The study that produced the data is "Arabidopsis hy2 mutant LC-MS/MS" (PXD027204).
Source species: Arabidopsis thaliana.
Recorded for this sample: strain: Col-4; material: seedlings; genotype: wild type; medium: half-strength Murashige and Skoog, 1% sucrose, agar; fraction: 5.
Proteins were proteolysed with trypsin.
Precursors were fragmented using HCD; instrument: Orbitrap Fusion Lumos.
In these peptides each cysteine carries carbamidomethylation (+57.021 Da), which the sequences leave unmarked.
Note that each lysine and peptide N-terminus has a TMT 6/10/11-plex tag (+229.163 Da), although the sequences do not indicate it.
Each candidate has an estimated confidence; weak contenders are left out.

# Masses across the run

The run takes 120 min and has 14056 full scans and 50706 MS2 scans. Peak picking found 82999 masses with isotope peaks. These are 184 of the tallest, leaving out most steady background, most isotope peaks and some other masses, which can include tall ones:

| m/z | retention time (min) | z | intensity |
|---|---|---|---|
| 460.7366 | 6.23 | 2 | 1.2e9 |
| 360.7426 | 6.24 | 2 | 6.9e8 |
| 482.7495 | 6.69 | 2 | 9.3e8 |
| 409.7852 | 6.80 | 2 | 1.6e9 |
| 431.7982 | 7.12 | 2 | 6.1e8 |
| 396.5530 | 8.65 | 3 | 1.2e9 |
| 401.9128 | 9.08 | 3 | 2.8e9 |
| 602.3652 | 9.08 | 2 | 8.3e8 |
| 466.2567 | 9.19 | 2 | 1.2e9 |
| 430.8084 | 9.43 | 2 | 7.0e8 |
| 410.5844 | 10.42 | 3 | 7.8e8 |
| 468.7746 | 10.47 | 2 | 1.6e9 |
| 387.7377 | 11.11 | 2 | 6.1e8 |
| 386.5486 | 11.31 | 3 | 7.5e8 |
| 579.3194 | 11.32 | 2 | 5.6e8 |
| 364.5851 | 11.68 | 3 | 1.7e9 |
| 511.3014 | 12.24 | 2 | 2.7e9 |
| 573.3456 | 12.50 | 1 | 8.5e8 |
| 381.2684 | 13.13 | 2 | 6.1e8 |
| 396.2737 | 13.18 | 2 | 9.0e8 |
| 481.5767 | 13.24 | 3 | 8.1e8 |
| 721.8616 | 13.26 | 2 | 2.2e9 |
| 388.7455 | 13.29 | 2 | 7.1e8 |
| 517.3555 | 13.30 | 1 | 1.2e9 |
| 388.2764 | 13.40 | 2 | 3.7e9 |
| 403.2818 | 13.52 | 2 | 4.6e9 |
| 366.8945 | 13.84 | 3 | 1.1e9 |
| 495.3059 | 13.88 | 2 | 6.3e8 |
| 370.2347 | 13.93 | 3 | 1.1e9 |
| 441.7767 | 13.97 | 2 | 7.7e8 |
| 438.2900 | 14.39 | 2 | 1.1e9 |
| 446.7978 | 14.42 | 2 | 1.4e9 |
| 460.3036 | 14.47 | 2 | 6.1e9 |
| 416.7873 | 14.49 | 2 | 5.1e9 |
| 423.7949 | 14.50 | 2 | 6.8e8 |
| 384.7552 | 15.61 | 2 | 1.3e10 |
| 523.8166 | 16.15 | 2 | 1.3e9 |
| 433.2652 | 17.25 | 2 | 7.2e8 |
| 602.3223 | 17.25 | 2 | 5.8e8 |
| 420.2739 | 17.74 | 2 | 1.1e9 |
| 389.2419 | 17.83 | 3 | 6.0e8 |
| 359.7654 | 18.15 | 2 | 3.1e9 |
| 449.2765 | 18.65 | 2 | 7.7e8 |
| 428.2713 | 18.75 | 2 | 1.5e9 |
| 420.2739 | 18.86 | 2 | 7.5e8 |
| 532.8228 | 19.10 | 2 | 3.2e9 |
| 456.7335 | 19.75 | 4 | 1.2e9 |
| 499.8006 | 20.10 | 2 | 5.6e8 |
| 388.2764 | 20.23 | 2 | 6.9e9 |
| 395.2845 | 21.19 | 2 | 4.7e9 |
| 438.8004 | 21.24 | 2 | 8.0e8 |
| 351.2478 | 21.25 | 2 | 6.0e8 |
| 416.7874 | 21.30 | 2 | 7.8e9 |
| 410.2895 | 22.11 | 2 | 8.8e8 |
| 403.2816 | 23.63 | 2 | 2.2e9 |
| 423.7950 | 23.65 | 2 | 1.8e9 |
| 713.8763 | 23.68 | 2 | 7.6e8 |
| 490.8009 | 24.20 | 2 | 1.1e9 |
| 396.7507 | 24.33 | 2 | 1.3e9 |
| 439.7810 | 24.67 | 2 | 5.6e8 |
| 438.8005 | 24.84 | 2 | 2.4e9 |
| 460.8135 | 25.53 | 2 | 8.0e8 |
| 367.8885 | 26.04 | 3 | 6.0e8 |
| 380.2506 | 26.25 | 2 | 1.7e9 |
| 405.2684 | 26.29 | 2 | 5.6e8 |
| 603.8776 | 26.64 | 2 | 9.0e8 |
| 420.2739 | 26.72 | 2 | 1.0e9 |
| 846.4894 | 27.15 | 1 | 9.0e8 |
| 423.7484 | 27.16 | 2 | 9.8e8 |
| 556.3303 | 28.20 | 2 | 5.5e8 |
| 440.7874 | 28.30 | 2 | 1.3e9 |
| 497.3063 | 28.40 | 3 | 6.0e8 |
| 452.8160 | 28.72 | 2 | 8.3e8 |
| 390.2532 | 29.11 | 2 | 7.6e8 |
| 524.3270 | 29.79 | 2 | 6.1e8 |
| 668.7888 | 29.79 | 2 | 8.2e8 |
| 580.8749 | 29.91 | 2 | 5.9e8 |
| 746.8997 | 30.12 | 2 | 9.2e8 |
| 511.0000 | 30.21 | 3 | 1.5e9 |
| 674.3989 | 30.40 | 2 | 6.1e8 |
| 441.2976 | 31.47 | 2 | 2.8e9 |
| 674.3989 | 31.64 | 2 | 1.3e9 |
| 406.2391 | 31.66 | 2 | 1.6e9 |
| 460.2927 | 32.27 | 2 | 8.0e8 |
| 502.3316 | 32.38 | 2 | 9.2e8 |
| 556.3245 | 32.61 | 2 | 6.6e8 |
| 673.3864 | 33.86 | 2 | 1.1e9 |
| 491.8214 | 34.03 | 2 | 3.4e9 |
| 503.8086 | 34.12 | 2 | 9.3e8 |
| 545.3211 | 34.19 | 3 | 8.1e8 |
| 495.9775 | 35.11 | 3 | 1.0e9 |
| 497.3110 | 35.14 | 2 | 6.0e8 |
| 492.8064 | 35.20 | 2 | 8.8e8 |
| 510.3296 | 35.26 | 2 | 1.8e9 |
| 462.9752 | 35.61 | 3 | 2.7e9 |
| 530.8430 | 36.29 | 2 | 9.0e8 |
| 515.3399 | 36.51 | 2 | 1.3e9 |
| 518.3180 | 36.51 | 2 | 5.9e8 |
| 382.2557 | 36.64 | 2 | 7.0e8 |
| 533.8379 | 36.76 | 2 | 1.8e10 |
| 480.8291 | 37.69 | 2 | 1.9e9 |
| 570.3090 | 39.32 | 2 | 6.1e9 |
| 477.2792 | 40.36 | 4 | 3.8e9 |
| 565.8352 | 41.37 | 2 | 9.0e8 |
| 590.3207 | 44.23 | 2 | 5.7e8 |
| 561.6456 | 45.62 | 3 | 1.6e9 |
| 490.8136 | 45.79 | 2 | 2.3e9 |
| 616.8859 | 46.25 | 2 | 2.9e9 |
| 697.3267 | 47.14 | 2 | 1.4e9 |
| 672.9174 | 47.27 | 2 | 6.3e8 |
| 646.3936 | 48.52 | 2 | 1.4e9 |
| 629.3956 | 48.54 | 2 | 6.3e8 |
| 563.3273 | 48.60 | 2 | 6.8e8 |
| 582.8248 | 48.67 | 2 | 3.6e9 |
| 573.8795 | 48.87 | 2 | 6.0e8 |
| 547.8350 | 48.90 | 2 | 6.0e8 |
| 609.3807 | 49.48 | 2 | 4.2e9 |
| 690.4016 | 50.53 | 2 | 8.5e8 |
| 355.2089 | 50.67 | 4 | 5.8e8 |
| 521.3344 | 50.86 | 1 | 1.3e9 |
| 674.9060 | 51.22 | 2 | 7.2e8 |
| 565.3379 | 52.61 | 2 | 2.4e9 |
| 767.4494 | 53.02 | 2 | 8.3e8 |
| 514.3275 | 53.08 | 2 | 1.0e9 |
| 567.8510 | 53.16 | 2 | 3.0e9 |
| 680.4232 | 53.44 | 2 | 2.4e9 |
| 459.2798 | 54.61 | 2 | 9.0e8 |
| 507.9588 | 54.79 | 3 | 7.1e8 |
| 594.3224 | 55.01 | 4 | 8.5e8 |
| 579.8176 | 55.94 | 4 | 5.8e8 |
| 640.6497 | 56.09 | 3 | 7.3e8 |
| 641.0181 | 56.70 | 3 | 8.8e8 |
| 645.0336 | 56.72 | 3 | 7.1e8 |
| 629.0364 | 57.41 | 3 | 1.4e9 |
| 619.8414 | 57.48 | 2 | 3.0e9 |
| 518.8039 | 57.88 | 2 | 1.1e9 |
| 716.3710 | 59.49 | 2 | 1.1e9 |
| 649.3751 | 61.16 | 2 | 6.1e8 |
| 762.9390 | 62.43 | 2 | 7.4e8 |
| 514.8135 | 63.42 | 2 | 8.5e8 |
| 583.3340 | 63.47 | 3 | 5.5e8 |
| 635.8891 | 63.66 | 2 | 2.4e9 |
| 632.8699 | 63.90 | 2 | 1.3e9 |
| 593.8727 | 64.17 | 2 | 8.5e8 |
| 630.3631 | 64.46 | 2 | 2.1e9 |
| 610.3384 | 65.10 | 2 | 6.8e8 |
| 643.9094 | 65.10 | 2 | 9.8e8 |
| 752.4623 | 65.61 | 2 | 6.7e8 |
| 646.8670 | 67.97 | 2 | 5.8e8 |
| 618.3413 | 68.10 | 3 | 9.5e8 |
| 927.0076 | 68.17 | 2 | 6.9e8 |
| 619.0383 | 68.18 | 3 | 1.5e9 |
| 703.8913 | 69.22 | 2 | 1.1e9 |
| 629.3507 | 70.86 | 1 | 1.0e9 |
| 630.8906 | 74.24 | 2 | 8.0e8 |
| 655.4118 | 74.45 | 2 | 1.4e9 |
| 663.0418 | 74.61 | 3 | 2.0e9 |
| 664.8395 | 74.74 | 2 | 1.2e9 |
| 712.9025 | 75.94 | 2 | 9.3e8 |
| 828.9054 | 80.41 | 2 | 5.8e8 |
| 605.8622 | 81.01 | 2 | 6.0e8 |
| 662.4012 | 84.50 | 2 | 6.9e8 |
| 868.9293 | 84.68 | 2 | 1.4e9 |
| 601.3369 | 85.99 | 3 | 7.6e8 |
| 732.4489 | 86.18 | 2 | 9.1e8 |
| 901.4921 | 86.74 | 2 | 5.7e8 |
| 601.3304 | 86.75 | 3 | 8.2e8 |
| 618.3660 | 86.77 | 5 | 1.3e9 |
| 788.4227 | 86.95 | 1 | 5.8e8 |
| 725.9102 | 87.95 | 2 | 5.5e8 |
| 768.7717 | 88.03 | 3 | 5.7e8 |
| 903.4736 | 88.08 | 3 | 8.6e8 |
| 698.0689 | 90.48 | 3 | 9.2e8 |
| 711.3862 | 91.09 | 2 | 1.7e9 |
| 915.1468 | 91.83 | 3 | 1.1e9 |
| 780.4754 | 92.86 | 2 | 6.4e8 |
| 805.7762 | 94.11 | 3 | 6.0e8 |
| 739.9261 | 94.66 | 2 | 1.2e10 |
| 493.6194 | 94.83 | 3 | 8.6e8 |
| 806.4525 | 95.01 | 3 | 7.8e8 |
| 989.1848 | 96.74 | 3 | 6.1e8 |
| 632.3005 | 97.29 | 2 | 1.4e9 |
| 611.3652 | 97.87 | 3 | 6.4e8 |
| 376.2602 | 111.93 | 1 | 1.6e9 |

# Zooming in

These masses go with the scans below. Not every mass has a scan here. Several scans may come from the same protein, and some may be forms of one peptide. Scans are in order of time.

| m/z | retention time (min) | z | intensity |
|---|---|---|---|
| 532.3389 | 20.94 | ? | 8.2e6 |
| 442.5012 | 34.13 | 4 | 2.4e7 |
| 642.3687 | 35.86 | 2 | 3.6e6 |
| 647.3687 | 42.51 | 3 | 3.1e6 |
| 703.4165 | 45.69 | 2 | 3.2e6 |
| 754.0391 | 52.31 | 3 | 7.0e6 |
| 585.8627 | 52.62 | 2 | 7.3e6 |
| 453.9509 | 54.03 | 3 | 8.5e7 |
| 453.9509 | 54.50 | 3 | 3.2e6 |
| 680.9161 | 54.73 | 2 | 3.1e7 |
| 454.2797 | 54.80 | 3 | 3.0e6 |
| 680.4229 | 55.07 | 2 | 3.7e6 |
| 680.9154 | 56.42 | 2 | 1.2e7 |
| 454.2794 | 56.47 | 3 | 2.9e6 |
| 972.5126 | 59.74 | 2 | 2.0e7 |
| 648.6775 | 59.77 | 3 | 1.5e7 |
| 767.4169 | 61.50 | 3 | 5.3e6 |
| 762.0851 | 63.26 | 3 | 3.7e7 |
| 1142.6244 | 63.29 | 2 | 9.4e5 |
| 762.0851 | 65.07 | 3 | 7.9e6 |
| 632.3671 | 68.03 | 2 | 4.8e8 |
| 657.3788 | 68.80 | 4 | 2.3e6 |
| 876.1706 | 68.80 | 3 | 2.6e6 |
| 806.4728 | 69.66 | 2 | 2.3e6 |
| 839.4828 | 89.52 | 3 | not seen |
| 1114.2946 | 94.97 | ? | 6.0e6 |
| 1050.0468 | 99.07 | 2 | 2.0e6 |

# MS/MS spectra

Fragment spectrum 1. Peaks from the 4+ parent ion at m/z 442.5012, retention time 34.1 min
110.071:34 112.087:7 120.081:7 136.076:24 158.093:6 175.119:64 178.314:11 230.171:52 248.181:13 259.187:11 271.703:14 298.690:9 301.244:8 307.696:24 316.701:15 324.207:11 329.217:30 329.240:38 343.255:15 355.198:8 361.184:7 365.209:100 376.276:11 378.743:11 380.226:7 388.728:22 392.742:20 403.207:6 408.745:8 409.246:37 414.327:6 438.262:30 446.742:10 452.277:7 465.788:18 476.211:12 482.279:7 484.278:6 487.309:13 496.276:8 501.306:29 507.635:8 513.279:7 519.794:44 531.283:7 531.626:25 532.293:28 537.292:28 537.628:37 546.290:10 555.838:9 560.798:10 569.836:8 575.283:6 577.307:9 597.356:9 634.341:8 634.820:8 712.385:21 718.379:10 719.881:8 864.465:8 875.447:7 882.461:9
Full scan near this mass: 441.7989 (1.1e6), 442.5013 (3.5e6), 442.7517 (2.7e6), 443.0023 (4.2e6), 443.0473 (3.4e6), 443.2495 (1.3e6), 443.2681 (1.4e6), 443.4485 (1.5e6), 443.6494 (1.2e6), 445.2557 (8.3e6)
Annotation: no assignments
ID: unidentified

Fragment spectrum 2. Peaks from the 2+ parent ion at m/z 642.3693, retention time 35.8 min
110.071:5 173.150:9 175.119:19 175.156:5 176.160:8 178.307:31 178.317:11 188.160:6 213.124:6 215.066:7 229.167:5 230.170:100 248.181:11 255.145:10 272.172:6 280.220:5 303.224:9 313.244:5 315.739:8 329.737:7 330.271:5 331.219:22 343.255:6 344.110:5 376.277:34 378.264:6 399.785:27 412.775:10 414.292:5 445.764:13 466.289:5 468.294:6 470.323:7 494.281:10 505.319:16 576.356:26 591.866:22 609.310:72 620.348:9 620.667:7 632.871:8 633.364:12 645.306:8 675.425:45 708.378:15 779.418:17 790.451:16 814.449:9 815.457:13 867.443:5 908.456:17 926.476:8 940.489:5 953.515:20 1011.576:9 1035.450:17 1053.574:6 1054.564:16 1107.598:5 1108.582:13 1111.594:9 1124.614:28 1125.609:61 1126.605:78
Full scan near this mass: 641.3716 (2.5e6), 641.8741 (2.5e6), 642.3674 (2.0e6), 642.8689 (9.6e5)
Annotation: {"tag ion": 230.170, "a1": 303.224, "b1": 331.219, "y1": 376.277, "a2": 466.289, "b2": 494.281, "y2": 505.319, "y3": 576.356, "b3": 609.310, "prec-H2O++": 633.364, "y4": 675.425, "b4": 708.378, "b5": 779.418, "y5": 790.451, "b6": 908.456, "y6": 953.515}
ID: TYDVAEK (prob. 99%)

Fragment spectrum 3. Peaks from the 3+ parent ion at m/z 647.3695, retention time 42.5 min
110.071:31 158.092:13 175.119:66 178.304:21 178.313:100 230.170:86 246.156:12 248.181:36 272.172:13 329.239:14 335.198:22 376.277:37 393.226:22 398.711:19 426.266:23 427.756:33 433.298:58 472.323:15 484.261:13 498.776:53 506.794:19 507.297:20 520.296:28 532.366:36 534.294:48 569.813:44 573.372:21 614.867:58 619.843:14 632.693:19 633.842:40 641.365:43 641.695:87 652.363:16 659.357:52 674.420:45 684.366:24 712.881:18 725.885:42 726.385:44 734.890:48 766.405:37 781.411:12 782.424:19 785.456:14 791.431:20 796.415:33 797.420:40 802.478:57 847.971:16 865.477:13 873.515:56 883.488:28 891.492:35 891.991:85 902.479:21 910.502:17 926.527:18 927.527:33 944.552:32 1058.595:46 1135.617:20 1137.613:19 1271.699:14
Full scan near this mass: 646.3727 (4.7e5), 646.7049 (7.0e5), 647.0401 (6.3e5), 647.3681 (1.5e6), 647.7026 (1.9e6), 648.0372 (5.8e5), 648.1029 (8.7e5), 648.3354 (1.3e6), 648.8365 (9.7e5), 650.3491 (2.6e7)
Annotation: {"y1-NH3": 158.092, "y1": 175.119, "tag ion": 230.170, "y2": 246.156, "b4++": 335.198, "y7-NH3++": 393.226, "b2-NH3": 426.266, "y4": 472.323, "b7++": 498.776, "b8++": 534.294, "b9++": 569.813, "y5": 573.372, "b10++": 633.842, "prec-H2O+++": 641.365, "prec-NH3+++": 641.695, "b4-NH3": 652.363, "y6": 674.420, "b11++": 684.366, "b12-H2O++": 725.885, "b12-H2O++ M+1": 726.385, "b12++": 734.890, "b5-NH3": 766.405, "b13-H2O++": 782.424, "y7-NH3": 785.456, "b13++": 791.431, "y7": 802.478, "b14++": 847.971, "b6-NH3": 865.477, "y8": 873.515, "b15++": 883.488, "y9-NH3": 927.527, "y9": 944.552, "y10": 1058.595, "y12": 1271.699}
ID: GRPENVNAAQTTLLAR (prob. 99%)

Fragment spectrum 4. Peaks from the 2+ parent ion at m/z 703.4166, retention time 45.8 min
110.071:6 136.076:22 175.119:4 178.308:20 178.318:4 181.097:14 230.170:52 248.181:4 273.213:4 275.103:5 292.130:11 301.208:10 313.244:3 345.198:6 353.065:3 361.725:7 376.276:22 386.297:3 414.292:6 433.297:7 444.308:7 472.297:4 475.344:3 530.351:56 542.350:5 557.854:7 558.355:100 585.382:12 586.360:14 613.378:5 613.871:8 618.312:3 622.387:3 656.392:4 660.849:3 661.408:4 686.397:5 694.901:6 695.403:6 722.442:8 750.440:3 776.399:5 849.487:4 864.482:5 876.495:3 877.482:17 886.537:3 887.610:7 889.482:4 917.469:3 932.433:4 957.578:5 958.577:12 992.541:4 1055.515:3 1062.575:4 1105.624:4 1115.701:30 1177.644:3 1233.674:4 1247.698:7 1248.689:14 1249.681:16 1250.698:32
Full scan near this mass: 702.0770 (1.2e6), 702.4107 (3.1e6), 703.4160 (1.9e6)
Annotation: {"tag ion": 230.170, "a1": 273.213, "b1": 301.208, "y1": 376.276, "a2": 386.297, "b2": 414.292, "b3": 542.350, "b4": 656.392, "prec-NH3++": 694.901, "prec-NH3++ M+1": 695.403, "y4": 750.440, "y5": 864.482, "a6": 889.482, "b6": 917.469, "y6": 992.541, "y7": 1105.624}
ID: ALQNTCLK (prob. 90%)

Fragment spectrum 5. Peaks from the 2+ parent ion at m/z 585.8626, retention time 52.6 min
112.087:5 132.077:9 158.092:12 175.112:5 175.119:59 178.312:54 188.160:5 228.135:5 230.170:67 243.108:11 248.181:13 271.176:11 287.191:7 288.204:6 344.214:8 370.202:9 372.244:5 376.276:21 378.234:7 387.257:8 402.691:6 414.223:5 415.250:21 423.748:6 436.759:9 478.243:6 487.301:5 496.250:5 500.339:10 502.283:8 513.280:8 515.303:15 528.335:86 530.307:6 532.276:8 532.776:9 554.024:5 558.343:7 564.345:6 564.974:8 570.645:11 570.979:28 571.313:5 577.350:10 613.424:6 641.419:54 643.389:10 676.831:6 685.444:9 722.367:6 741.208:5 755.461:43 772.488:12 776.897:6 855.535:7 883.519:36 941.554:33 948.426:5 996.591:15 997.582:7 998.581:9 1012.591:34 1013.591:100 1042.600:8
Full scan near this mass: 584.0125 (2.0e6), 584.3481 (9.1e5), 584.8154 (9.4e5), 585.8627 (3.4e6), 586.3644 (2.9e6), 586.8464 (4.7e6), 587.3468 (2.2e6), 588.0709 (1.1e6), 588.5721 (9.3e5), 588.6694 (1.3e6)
Annotation: {"imm. R-NH3": 112.087, "y1-NH3": 158.092, "y1": 175.119, "tag ion": 230.170, "y2-NH3": 271.176, "b1": 287.191, "y2": 288.204, "b2": 344.214, "a3": 387.257, "b3": 415.250, "a4": 500.339, "y4-NH3": 513.280, "b4": 528.335, "y4": 530.307, "prec-NH3++": 577.350, "a5": 613.424, "b5": 641.419, "y5": 643.389, "b6": 755.461, "b7": 883.519}
ID: GGALINQLR (prob. 99%)

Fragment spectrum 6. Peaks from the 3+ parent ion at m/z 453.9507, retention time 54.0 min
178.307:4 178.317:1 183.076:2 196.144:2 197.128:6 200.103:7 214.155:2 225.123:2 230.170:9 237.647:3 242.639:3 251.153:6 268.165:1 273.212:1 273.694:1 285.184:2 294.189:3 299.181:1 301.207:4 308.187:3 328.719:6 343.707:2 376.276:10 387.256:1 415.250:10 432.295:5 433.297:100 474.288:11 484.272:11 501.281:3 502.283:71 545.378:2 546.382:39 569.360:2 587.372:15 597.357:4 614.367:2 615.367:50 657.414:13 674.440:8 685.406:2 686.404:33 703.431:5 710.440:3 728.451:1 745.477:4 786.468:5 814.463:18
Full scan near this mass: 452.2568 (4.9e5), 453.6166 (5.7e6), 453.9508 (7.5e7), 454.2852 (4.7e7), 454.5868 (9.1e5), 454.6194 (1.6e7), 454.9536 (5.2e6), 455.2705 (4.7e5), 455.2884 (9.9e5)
Annotation: {"int(AQ)": 200.103, "tag ion": 230.170, "a1": 273.212, "y3++": 273.694, "b1": 301.207, "y1": 376.276, "a2": 387.256, "b2": 415.250, "y2": 433.297, "a3": 474.288, "b3-H2O": 484.272, "b3": 502.283, "y3": 546.382, "a4": 587.372, "b4-H2O": 597.357, "b4": 615.367, "y4-NH3": 657.414, "y4": 674.440, "b5": 686.404, "y5-NH3": 728.451, "y5": 745.477, "a6": 786.468, "b6": 814.463}
ID: ANSLAQLGK (prob. 99%)

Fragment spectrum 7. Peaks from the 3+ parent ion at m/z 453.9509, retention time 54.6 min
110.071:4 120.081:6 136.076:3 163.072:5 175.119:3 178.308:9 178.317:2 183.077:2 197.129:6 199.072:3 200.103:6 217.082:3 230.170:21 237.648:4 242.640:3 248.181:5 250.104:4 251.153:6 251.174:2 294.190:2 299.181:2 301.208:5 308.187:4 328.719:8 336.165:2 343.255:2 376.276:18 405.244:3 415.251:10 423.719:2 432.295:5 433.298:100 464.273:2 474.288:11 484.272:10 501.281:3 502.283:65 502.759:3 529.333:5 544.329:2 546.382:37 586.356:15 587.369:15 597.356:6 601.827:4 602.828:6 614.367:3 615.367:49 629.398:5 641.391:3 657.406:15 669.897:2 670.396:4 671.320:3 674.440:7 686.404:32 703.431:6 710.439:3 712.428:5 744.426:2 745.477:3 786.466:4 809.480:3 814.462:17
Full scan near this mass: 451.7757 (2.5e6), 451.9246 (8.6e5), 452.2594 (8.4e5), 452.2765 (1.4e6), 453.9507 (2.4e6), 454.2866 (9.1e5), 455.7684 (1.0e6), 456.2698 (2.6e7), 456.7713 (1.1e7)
Same precursor as scan 6. The peaks in common include that scan's b4, b5, b6, y1, y2, y3, y4 and y5.
Annotation: {"int(AQ)": 200.103, "tag ion": 230.170, "b1": 301.208, "y1": 376.276, "b2": 415.251, "y2": 433.298, "a3": 474.288, "b3-H2O": 484.272, "b3": 502.283, "y3": 546.382, "a4": 587.369, "b4-H2O": 597.356, "b4": 615.367, "y4": 674.440, "b5": 686.404, "y5": 745.477, "a6": 786.466, "b6": 814.462}
ID: ANSLAQLGK (prob. 99%)

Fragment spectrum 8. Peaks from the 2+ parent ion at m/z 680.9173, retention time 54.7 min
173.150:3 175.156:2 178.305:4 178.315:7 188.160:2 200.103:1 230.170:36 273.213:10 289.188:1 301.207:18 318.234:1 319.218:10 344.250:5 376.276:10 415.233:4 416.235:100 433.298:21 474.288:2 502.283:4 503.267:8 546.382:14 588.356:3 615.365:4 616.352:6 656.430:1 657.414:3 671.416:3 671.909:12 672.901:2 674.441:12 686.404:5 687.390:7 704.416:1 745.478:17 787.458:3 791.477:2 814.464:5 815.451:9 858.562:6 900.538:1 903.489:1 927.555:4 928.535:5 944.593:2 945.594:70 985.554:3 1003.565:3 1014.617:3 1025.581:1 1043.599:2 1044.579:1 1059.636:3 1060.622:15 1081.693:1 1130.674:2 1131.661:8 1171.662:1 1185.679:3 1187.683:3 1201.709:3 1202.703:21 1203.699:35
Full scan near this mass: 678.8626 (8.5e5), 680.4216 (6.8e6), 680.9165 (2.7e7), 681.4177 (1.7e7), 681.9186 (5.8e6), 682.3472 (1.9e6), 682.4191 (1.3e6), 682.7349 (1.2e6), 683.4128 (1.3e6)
Relative to scan 7, this peptide measures about 0.99 Da heavier. Recurring here: scan 7's b1, y1, y2, y3, y4 and y5. Moved by the same mass: scan 7's b2 to 416.235, b3 to 503.267, b4 to 616.352, b5 to 687.390, b6 to 815.451.
Annotation: {"int(AQ)": 200.103, "tag ion": 230.170, "a1": 273.213, "b1": 301.207, "y1": 376.276, "b2": 416.235, "y2": 433.298, "b3": 503.267, "y3": 546.382, "a4": 588.356, "b4": 616.352, "y4-H2O": 656.430, "y4-NH3": 657.414, "prec-H2O++": 671.909, "y4": 674.441, "b5": 687.390, "y5": 745.478, "a6": 787.458, "b6": 815.451, "y6": 858.562, "a7": 900.538, "b7": 928.535, "y7": 945.594, "b8": 985.554, "y8-NH3": 1043.599, "y8": 1060.622}
ID: AN[Deamidated]SLAQLGK (prob. 99%)

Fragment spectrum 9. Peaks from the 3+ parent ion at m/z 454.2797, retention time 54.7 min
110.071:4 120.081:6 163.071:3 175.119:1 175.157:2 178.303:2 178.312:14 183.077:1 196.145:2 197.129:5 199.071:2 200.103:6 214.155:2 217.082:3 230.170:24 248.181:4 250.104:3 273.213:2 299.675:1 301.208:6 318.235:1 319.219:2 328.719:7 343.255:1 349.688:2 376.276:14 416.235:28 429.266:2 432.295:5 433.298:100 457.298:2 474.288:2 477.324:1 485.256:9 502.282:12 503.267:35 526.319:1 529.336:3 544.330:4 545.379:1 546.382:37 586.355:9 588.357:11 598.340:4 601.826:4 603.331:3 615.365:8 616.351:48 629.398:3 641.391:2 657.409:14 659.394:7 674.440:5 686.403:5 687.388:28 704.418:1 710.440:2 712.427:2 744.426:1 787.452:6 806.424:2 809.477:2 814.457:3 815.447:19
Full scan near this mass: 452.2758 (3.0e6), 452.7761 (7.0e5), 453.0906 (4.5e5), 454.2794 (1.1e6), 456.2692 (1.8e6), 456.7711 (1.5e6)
The same neutral mass as scan 8, at another charge and at about the same time. Shared peaks include that scan's b3, b4, b5, b6, y1, y2, y3 and y4.
Annotation: {"int(AQ)": 200.103, "tag ion": 230.170, "a1": 273.213, "b1": 301.208, "y1": 376.276, "b2": 416.235, "y2": 433.298, "b3-H2O": 485.256, "b3": 503.267, "y3": 546.382, "a4": 588.357, "b4-H2O": 598.340, "b4": 616.351, "y4-NH3": 657.409, "a5": 659.394, "y4": 674.440, "b5": 687.388, "a6": 787.452, "b6": 815.447}
ID: AN[Deamidated]SLAQLGK (prob. 99%)

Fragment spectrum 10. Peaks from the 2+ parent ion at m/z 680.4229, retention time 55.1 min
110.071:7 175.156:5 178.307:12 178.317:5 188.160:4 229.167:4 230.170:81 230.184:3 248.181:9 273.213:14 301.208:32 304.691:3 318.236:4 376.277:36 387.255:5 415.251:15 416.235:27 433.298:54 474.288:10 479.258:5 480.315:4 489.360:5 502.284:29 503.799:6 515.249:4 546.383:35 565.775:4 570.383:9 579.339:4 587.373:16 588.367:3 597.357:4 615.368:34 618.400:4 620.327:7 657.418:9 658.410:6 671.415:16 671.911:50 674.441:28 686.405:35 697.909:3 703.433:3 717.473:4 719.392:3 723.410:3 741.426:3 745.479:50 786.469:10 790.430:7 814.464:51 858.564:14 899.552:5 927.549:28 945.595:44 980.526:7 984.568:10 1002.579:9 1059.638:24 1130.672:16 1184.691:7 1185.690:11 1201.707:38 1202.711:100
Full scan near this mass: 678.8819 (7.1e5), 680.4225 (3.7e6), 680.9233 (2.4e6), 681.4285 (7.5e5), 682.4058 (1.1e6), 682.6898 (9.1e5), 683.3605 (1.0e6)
The same neutral mass as scan 7, at another charge and at about the same time. Recurring here: that scan's b4, b5, b6, y1, y2, y3, y4 and y5.
Annotation: {"tag ion": 230.170, "a1": 273.213, "b1": 301.208, "y1": 376.277, "a2": 387.255, "b2": 415.251, "y2": 433.298, "a3": 474.288, "b3": 502.284, "y3": 546.383, "a4": 587.373, "b4-H2O": 597.357, "b4": 615.368, "y4-NH3": 657.418, "a5": 658.410, "prec-H2O++": 671.415, "prec-NH3++": 671.911, "y4": 674.441, "b5": 686.405, "y5": 745.479, "a6": 786.469, "b6": 814.464, "y6": 858.564, "a7": 899.552, "b7": 927.549, "y7": 945.595, "b8": 984.568, "y8": 1059.638}
ID: ANSLAQLGK (prob. 99%)

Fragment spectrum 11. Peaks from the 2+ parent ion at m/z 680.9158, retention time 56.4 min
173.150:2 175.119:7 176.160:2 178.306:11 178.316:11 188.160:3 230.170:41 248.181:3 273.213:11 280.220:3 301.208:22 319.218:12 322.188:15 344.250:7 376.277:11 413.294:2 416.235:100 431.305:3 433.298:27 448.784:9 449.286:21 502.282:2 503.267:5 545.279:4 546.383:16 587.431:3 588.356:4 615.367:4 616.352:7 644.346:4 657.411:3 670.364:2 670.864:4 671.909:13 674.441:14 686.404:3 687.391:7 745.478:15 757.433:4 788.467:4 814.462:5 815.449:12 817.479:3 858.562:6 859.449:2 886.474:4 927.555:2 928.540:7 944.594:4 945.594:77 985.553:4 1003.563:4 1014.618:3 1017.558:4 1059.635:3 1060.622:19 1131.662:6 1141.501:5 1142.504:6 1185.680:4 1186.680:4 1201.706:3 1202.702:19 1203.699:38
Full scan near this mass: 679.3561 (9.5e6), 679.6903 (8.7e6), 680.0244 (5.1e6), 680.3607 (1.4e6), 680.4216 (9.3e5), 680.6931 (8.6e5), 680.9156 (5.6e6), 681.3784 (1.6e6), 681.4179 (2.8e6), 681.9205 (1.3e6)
The same neutral mass as scan 9, at another charge, but 2 min later. Shared peaks include that scan's b3, b4, b5, b6, y1, y2, y3 and y4.
Annotation: {"tag ion": 230.170, "a1": 273.213, "b1": 301.208, "y1": 376.277, "b2": 416.235, "y2": 433.298, "b3": 503.267, "y3": 546.383, "a4": 588.356, "b4": 616.352, "y4-NH3": 657.411, "b5-NH3": 670.364, "prec-H2O++": 671.909, "y4": 674.441, "b5": 687.391, "y5": 745.478, "b6": 815.449, "y6": 858.562, "b7": 928.540, "y7": 945.594, "b8": 985.553, "y8": 1060.622}
ID: AN[Deamidated]SLAQLGK (prob. 99%)

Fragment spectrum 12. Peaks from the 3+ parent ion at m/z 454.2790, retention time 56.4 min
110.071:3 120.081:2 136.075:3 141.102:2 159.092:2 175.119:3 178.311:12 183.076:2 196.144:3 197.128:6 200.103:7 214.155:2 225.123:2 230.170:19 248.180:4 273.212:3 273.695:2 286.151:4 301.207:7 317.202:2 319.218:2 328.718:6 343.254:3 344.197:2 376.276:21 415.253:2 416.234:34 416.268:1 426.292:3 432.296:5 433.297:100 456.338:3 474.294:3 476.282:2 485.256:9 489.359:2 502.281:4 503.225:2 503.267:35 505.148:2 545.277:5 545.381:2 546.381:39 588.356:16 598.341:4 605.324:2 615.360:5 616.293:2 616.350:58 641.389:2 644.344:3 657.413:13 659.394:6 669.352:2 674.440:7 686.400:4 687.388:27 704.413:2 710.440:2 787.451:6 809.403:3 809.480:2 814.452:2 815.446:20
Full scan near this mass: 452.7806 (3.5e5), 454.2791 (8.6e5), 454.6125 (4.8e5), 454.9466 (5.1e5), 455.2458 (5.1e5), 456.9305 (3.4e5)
Same neutral mass as scan 11, at another charge and at about the same time. Shared peaks include scan 11's b3, b4, b5, b6, y1, y2, y3 and y4.
Annotation: {"int(AQ)": 200.103, "tag ion": 230.170, "a1": 273.212, "y3++": 273.695, "b1": 301.207, "y1": 376.276, "b2": 416.234, "y2-NH3": 416.268, "y2": 433.297, "b3-H2O": 485.256, "b3": 503.267, "y3": 546.381, "a4": 588.356, "b4-H2O": 598.341, "b4": 616.350, "y4-NH3": 657.413, "a5": 659.394, "y4": 674.440, "b5": 687.388, "a6": 787.451, "b6": 815.446}
ID: AN[Deamidated]SLAQLGK (prob. 99%)

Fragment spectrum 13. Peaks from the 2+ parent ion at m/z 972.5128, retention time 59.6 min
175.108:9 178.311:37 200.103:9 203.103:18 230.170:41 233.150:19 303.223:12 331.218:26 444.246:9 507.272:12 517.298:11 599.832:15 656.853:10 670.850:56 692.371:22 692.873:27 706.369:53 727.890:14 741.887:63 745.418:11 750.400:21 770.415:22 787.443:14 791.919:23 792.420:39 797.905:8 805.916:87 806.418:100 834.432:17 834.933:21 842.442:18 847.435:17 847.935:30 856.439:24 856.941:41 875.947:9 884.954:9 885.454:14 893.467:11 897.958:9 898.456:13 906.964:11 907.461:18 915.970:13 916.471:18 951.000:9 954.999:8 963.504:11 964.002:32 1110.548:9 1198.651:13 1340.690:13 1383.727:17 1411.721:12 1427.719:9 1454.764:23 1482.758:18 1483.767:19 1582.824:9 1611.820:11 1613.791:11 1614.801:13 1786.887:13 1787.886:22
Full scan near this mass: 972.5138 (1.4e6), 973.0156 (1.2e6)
Annotation: {"int(TT-CO)": 175.108, "int(AQ)": 200.103, "int(TT)": 203.103, "tag ion": 230.170, "y2": 233.150, "a1": 303.223, "b1": 331.218, "y4-H2O": 444.246, "b2": 517.298, "b10++": 670.850, "b11++": 706.369, "b12++": 741.887, "b5-NH3": 770.415, "b5": 787.443, "b13++": 805.916, "b13++ M+1": 806.418, "b14-H2O++": 847.435, "b14-NH3++": 847.935, "b14++": 856.439, "b14++ M+1": 856.941, "b15-H2O++": 897.958, "b15-NH3++": 898.456, "b15++": 906.964, "b15++ M+1": 907.461, "prec-H2O++": 963.504, "prec-NH3++": 964.002, "b8-NH3": 1110.548, "b10": 1340.690, "a11": 1383.727, "b11": 1411.721, "y14": 1427.719, "a12": 1454.764, "b12": 1482.758, "b12 M+1": 1483.767, "y15": 1613.791, "y15 M+1": 1614.801}
ID: TWGGRPENVNAAQTTL (prob. 99%)

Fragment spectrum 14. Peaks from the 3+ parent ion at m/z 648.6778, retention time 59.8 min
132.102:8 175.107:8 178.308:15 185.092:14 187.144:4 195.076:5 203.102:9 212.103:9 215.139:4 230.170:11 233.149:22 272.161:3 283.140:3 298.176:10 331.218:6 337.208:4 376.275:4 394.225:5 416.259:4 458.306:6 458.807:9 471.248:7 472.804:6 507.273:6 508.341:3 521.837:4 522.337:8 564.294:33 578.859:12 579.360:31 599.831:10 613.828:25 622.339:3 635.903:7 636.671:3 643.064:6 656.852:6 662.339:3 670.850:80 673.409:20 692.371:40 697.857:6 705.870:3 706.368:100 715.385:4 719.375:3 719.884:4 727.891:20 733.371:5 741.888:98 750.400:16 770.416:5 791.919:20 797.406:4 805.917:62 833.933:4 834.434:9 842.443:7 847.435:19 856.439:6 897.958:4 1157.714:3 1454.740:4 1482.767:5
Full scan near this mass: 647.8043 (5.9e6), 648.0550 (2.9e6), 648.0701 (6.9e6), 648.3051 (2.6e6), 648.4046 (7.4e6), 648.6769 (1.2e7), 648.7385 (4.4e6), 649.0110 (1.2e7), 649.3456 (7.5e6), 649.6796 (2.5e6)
Same neutral mass as scan 13, at another charge and at about the same time. Recurring here: that scan's b1, b10++, b11++, b12, b12++, b13++, b14++ and y2.
Annotation: {"y1": 132.102, "int(TT-CO)": 175.107, "int(TT-H2O)": 185.092, "int(TT)": 203.102, "y2-H2O": 215.139, "tag ion": 230.170, "y2": 233.149, "b1": 331.218, "b5++": 394.225, "b7++": 507.273, "b8++": 564.294, "b9++": 613.828, "b10-NH3++": 662.339, "b10++": 670.850, "b11-NH3++": 697.857, "b11++": 706.368, "b12-NH3++": 733.371, "b12++": 741.888, "b5-NH3": 770.416, "b13-NH3++": 797.406, "b13++": 805.917, "b14-H2O++": 847.435, "b14++": 856.439, "b15-H2O++": 897.958, "b12": 1482.767}
ID: TWGGRPENVNAAQTTL (prob. 99%)

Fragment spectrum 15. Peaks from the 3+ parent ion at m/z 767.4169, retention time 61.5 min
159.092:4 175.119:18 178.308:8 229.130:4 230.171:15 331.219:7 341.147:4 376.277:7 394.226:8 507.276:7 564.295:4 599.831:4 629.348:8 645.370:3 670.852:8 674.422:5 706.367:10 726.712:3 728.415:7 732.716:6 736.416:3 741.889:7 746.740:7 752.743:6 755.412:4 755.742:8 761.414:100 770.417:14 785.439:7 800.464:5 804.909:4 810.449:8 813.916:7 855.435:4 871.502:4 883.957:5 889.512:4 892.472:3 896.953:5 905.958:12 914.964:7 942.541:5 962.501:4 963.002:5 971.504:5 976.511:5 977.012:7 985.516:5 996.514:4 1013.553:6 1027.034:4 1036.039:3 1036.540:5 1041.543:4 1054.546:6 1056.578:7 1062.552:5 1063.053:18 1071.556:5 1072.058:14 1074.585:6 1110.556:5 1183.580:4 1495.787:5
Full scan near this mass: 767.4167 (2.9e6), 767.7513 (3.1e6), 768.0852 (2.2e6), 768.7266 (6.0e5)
Annotation: no assignments
ID: no confident match

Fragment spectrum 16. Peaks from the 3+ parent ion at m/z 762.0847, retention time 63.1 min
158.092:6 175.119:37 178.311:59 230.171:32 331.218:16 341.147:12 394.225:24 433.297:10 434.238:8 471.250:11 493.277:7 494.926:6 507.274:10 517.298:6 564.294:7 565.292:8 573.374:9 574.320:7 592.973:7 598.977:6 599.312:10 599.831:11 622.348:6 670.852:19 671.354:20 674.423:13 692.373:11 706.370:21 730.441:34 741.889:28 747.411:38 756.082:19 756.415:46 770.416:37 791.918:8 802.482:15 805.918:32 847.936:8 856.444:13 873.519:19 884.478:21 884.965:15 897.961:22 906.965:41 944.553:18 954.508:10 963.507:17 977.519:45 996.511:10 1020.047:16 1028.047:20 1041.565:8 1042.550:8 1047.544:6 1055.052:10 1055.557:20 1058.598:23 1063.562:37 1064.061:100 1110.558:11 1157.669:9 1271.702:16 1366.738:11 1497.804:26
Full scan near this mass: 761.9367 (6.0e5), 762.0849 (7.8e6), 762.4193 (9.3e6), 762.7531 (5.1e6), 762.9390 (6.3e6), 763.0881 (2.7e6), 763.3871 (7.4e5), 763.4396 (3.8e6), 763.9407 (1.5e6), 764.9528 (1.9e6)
Against scan 14, the neutral mass is about 340.22 Da heavier. Recurring here: scan 14's b5++, b7++, b8++, b10++, b11++, b12++, b13++ and b14++. Moved by the same mass: that scan's y2 to 573.374 (y5 here).
Annotation: {"y1-NH3": 158.092, "y1": 175.119, "tag ion": 230.171, "b1": 331.218, "int(PEN)": 341.147, "b5++": 394.225, "b6-NH3++": 434.238, "b7++": 507.274, "b2": 517.298, "b8++": 564.294, "y5": 573.374, "b3": 574.320, "b10++": 670.852, "b10++ M+1": 671.354, "y6": 674.423, "y13-NH3++": 692.373, "b11++": 706.370, "b12++": 741.889, "prec-H2O+++": 756.082, "prec-NH3+++": 756.415, "b5-NH3": 770.416, "y7": 802.482, "b13++": 805.918, "b14-NH3++": 847.936, "b14++": 856.444, "y8": 873.519, "b15-H2O++": 897.961, "b15++": 906.965, "y9": 944.553, "b16-H2O++": 954.508, "b16++": 963.507, "y18++": 977.519, "b7-NH3": 996.511, "b17++": 1020.047, "y10-NH3": 1041.565, "b18++": 1055.557, "y10": 1058.598, "b8-NH3": 1110.558, "y11": 1157.669, "y12": 1271.702, "y14": 1497.804}
ID: TWGGRPENVNAAQTTLLAR (prob. 99%)

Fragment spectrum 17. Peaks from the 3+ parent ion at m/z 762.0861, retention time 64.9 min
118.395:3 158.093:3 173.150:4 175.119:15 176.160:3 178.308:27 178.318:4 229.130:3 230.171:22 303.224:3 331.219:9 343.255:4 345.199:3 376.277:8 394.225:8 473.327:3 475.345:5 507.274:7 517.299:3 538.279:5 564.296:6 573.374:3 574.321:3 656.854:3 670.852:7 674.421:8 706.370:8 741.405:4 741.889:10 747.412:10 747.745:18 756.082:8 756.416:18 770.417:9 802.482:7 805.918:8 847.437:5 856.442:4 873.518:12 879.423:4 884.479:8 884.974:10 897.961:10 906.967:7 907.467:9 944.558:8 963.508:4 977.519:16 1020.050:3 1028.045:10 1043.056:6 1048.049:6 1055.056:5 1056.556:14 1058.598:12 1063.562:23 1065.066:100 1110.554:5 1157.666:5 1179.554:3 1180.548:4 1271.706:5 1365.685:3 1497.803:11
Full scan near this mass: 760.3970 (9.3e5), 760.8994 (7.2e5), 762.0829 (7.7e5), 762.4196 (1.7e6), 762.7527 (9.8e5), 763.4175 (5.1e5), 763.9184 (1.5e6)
The same precursor as scan 16, but 2 min later. Shared peaks include scan 16's y7, y8, y9, y10, y11, y12, y14 and y18++.
Annotation: {"y1-NH3": 158.093, "y1": 175.119, "y2-NH3": 229.130, "tag ion": 230.171, "a1": 303.224, "b1": 331.219, "b5++": 394.225, "b7++": 507.274, "b2": 517.299, "b8++": 564.296, "y5": 573.374, "b3": 574.321, "b10++": 670.852, "y6": 674.421, "b11++": 706.370, "b12++": 741.889, "prec-H2O+++": 756.082, "prec-NH3+++": 756.416, "b5-NH3": 770.417, "y7": 802.482, "b13++": 805.918, "b14-H2O++": 847.437, "b14++": 856.442, "y8": 873.518, "b15-H2O++": 897.961, "b15++": 906.967, "b15++ M+1": 907.467, "y9": 944.558, "b16++": 963.508, "y18++": 977.519, "b17++": 1020.050, "y10": 1058.598, "b8-NH3": 1110.554, "y11": 1157.666, "y12": 1271.706, "y14": 1497.803}
ID: TWGGRPENVNAAQTTLLAR (prob. 99%)

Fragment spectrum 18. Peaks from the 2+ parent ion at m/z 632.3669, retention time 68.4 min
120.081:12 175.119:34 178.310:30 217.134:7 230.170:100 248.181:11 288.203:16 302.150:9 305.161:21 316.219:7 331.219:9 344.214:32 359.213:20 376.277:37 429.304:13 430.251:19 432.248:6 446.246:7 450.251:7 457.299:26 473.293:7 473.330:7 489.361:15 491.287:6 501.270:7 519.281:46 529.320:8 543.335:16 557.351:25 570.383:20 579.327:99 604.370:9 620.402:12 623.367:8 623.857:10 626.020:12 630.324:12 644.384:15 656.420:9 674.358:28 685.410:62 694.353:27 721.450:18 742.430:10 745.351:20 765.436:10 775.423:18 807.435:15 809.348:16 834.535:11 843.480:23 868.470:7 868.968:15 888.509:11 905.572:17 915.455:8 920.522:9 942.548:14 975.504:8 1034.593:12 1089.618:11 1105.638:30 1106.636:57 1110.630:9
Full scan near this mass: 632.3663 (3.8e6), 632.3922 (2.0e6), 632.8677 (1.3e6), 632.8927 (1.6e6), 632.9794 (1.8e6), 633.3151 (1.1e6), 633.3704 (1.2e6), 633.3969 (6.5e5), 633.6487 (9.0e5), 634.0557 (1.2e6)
Annotation: {"imm. F": 120.081, "y1": 175.119, "tag ion": 230.170, "y2-NH3": 305.161, "a1": 316.219, "b1": 344.214, "a2": 429.304, "b2": 457.299, "b3": 570.383, "y5": 579.327, "prec-H2O++": 623.367, "prec-NH3++": 623.857, "b4": 685.410, "y6": 694.353, "b5": 742.430, "y7": 807.435, "b6": 843.480, "y8": 920.522, "b7": 942.548, "b8": 1089.618}
ID: NILDGTVFR (prob. 99%)
Likely also present: EALTMLK/2 at m/z 632.39, with y1 376.277, b2 430.251, y2 489.361, b3 543.335, y3 620.402, b4 644.384, y4 721.450, b5 775.423, y5 834.535, b6 888.509, y6 905.572

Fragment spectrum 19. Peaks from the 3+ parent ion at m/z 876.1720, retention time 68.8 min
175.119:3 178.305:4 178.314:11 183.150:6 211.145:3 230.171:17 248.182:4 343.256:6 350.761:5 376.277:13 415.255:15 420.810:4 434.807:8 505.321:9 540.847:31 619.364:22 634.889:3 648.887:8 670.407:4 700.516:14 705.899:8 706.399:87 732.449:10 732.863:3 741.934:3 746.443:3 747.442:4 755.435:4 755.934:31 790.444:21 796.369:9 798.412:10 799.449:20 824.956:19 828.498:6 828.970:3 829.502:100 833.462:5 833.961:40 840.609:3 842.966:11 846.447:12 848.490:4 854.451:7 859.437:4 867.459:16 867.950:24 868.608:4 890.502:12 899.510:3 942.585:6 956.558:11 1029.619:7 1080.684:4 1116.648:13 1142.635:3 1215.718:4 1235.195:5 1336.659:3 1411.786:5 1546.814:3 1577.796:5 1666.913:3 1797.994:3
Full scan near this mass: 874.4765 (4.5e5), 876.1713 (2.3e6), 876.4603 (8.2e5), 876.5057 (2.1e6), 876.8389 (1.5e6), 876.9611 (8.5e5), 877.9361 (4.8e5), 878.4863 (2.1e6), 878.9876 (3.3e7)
Annotation: {"int(LP-CO)": 183.150, "int(LP)": 211.145, "tag ion": 230.171, "b1": 343.256, "b2++": 350.761, "y1": 376.277, "y5++": 415.255, "b4++": 434.807, "y2": 505.321, "b6++": 540.847, "y3": 619.364, "b8++": 648.887, "b2": 700.516, "b9++": 706.399, "y4": 732.449, "b10++": 755.934, "b11-H2O++": 790.444, "b11++": 799.449, "y5": 829.502, "b12-H2O++": 833.961, "a4": 840.609, "b12++": 842.966, "b4": 868.608, "b13-H2O++": 890.502, "b13++": 899.510, "y6": 942.585, "y7": 1029.619, "b6": 1080.684, "y8": 1116.648, "y17++": 1142.635, "y9": 1215.718, "b9": 1411.786, "y12": 1546.814, "b12-H2O": 1666.913, "b13": 1797.994}
ID: IKPAPDSEDVSSLPLNEK (prob. 99%)

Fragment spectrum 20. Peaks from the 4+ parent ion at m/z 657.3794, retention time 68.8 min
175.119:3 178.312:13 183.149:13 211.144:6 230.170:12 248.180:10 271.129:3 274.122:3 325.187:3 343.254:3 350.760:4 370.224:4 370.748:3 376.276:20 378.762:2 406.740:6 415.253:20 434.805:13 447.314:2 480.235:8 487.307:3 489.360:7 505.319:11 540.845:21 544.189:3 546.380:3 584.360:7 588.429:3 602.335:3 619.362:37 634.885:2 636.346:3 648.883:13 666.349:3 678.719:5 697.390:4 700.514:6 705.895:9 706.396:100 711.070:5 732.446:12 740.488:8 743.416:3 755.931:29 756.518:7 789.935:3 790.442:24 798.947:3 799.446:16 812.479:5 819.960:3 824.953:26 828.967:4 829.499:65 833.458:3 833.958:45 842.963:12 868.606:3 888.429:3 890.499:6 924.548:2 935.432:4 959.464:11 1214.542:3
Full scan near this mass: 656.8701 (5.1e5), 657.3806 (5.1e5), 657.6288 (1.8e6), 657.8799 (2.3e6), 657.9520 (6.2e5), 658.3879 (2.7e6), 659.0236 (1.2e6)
The same neutral mass as scan 19, in a different charge state and at about the same time. Shared peaks include scan 19's b11++, b12++, y1, y2, y3, y4, y5 and y5++.
Annotation: {"int(LP-CO)": 183.149, "int(LP)": 211.144, "tag ion": 230.170, "int(PLN)": 325.187, "b1": 343.254, "b2++": 350.760, "y1": 376.276, "y5-NH3++": 406.740, "y5++": 415.253, "b4++": 434.805, "y2-H2O": 487.307, "y2": 505.319, "b6++": 540.845, "int(PDSED)": 544.189, "b7++": 584.360, "y3-NH3": 602.335, "y3": 619.362, "b8++": 648.883, "b9-H2O++": 697.390, "b2": 700.514, "b9++": 706.396, "y4": 732.446, "b10++": 755.931, "b11-H2O++": 790.442, "b11++": 799.446, "y5-NH3": 812.479, "y5": 829.499, "b12-H2O++": 833.958, "b12++": 842.963, "b4": 868.606, "b13-H2O++": 890.499}
ID: IKPAPDSEDVSSLPLNEK (prob. 99%)

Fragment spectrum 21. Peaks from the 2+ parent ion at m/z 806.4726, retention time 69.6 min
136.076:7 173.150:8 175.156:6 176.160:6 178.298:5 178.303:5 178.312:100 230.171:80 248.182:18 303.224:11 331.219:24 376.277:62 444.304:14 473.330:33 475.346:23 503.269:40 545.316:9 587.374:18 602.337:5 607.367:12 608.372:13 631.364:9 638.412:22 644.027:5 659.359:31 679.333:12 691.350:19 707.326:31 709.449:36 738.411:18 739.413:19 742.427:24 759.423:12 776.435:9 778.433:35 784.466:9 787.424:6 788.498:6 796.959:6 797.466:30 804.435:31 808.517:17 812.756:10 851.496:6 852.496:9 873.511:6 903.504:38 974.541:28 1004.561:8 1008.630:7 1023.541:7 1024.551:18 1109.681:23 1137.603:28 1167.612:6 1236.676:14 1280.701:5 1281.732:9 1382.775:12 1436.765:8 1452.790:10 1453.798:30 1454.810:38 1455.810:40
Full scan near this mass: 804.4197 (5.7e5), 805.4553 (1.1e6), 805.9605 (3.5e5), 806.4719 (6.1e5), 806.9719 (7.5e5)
Annotation: {"imm. Y": 136.076, "tag ion": 230.171, "a1": 303.224, "b1": 331.219, "y1": 376.277, "y2": 475.346, "b3": 503.269, "y3": 638.412, "b5": 691.350, "y4": 709.449, "a6": 776.435, "prec-H2O++": 797.466, "b6": 804.435, "y5": 808.517, "b7": 903.504, "b8": 974.541, "y7": 1008.630, "y8": 1109.681, "b9": 1137.603, "b10": 1236.676, "y10": 1281.732}
ID: TGDTSLVAYVK (prob. 99%)
Likely also present: TLYMIGDNPK/2 at m/z 805.46, with b2 444.304, y2 473.330, y3 587.374, b3 607.367, b4 738.411, y5 759.423, b5 851.496, b7 1023.541

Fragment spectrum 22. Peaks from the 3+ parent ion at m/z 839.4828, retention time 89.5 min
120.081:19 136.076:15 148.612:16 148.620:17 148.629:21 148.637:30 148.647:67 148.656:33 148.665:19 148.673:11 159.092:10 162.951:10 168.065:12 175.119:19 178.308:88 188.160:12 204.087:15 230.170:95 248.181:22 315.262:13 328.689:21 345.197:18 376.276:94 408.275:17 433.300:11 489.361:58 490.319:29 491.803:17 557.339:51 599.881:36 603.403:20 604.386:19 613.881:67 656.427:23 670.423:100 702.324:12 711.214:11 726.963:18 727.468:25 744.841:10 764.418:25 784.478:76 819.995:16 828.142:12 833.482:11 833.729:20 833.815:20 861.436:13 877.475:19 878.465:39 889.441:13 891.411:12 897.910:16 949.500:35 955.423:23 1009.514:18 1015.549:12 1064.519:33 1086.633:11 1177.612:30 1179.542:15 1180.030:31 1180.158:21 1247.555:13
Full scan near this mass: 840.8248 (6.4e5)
Annotation: {"tag ion": 230.170, "b1": 345.197, "y1": 376.276, "b3++": 408.275, "y2": 489.361, "b5-NH3++": 491.803, "b6++": 557.339, "y3": 604.386, "b7++": 613.881, "b8++": 670.423, "b9++": 726.963, "b9++ M+1": 727.468, "y4": 764.418, "b10++": 784.478, "b11++": 819.995, "prec-H2O+++": 833.482, "prec-NH3+++": 833.815, "y5-NH3": 861.436, "y5": 878.465, "y6": 949.500, "y7": 1064.519, "y15++": 1086.633, "y8": 1177.612}
ID: DLKPSNLLLN[Deamidated]ANCDLK (prob. 99%)

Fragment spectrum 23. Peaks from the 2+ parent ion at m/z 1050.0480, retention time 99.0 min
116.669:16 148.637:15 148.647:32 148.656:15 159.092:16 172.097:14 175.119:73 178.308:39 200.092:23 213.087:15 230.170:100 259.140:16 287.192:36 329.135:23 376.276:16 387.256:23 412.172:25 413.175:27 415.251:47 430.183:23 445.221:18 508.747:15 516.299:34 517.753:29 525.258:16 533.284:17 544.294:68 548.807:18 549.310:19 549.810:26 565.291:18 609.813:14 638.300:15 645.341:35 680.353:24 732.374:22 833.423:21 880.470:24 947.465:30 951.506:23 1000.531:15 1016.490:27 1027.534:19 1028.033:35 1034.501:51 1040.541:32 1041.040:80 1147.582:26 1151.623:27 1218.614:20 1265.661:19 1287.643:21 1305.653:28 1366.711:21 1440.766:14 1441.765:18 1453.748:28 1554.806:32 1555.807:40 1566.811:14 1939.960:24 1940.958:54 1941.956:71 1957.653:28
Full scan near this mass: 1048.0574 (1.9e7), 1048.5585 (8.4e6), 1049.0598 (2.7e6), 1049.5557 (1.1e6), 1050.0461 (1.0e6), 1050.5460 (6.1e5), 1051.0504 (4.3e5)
Annotation: {"imm. W": 159.092, "y1": 175.119, "tag ion": 230.170, "y2-NH3": 259.140, "b1": 287.192, "a2": 387.256, "b2": 415.251, "y3-NH3": 445.221, "a3": 516.299, "y4": 533.284, "b3": 544.294, "b4": 645.341, "y5": 680.353, "b5": 732.374, "b6": 833.423, "y7": 880.470, "b7": 947.465, "y8": 951.506, "b8-H2O": 1016.490, "b8": 1034.501, "prec-H2O++": 1040.541, "prec-NH3++": 1041.040, "b9": 1147.582, "y10": 1151.623, "b10": 1218.614, "y11": 1265.661, "b11-H2O": 1287.643, "b11": 1305.653, "y12": 1366.711, "y13": 1453.748, "y14": 1554.806, "y14 M+1": 1555.807}
ID: GQETSTNSIASIFAWTR with an M+1 precursor (prob. 99%)

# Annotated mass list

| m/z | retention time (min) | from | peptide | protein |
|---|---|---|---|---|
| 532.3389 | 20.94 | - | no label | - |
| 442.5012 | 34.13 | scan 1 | no label | - |
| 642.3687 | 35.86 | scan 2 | TYDVAEK | FBA2 (or a close relative) |
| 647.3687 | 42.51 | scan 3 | GRPENVNAAQTTLLAR | FBA2 |
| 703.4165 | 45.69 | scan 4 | ALQNTCLK | FBA2 (or a close relative) |
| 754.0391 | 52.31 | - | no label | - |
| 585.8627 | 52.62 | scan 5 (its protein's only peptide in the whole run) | GGALINQLR | Uncharacterized protein F8M21_160 (Q9LXF5) (rests on one peptide) |
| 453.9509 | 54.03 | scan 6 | ANSLAQLGK | FBA2 (or a close relative) |
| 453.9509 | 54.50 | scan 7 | ANSLAQLGK | FBA2 (or a close relative) |
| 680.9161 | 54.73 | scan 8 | AN[Deamidated]SLAQLGK | FBA2 (or a close relative) |
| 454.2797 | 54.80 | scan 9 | AN[Deamidated]SLAQLGK | FBA2 (or a close relative) |
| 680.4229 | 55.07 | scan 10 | ANSLAQLGK | FBA2 (or a close relative) |
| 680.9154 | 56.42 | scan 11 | AN[Deamidated]SLAQLGK | FBA2 (or a close relative) |
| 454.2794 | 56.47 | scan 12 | AN[Deamidated]SLAQLGK | FBA2 (or a close relative) |
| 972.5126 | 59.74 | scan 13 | TWGGRPENVNAAQTTL | FBA2 |
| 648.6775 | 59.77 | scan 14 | TWGGRPENVNAAQTTL | FBA2 |
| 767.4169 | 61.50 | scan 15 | no label | - |
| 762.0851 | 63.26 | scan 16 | TWGGRPENVNAAQTTLLAR | FBA2 |
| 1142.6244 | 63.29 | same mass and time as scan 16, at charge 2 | TWGGRPENVNAAQTTLLAR | FBA2 |
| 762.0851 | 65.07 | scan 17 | TWGGRPENVNAAQTTLLAR | FBA2 |
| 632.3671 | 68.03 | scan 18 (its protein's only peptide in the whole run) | NILDGTVFR | At5g14590 (rests on one peptide) |
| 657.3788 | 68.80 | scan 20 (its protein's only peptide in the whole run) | IKPAPDSEDVSSLPLNEK | hypothetical protein (A0A7G2FN03) (rests on one peptide) |
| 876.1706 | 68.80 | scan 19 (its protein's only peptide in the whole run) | IKPAPDSEDVSSLPLNEK | hypothetical protein (A0A7G2FN03) (rests on one peptide) |
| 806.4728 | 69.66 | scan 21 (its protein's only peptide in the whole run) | TGDTSLVAYVK | At1g78860 (rests on one peptide) |
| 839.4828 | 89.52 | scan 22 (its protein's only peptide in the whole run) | DLKPSNLLLN[Deamidated]ANCDLK | MPK3 (or a close relative) (rests on one peptide) |
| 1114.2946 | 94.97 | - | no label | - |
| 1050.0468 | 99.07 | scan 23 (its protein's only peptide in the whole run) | GQETSTNSIASIFAWTR with an M+1 precursor | At5g14590 (rests on one peptide) |

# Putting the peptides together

- Scans 2, 3, 4, 6, 7, 8, 9, 10, 11, 12, 13, 14, 16 and 17: 6 peptides of Fructose-bisphosphate aldolase 2, chloroplastic (FBA2, Q944G9). These scans cover residues 239-245, 340-366 and 369-377 of its 398 residues. 3 of the peptides could also come from a close relative.
- Scans 18 and 23: 2 peptides of Isocitrate dehydrogenase [NADP], chloroplastic/mitochondrial (At5g14590, Q8LPJ5). These scans cover residues 173-181 and 393-409 of its 485 residues.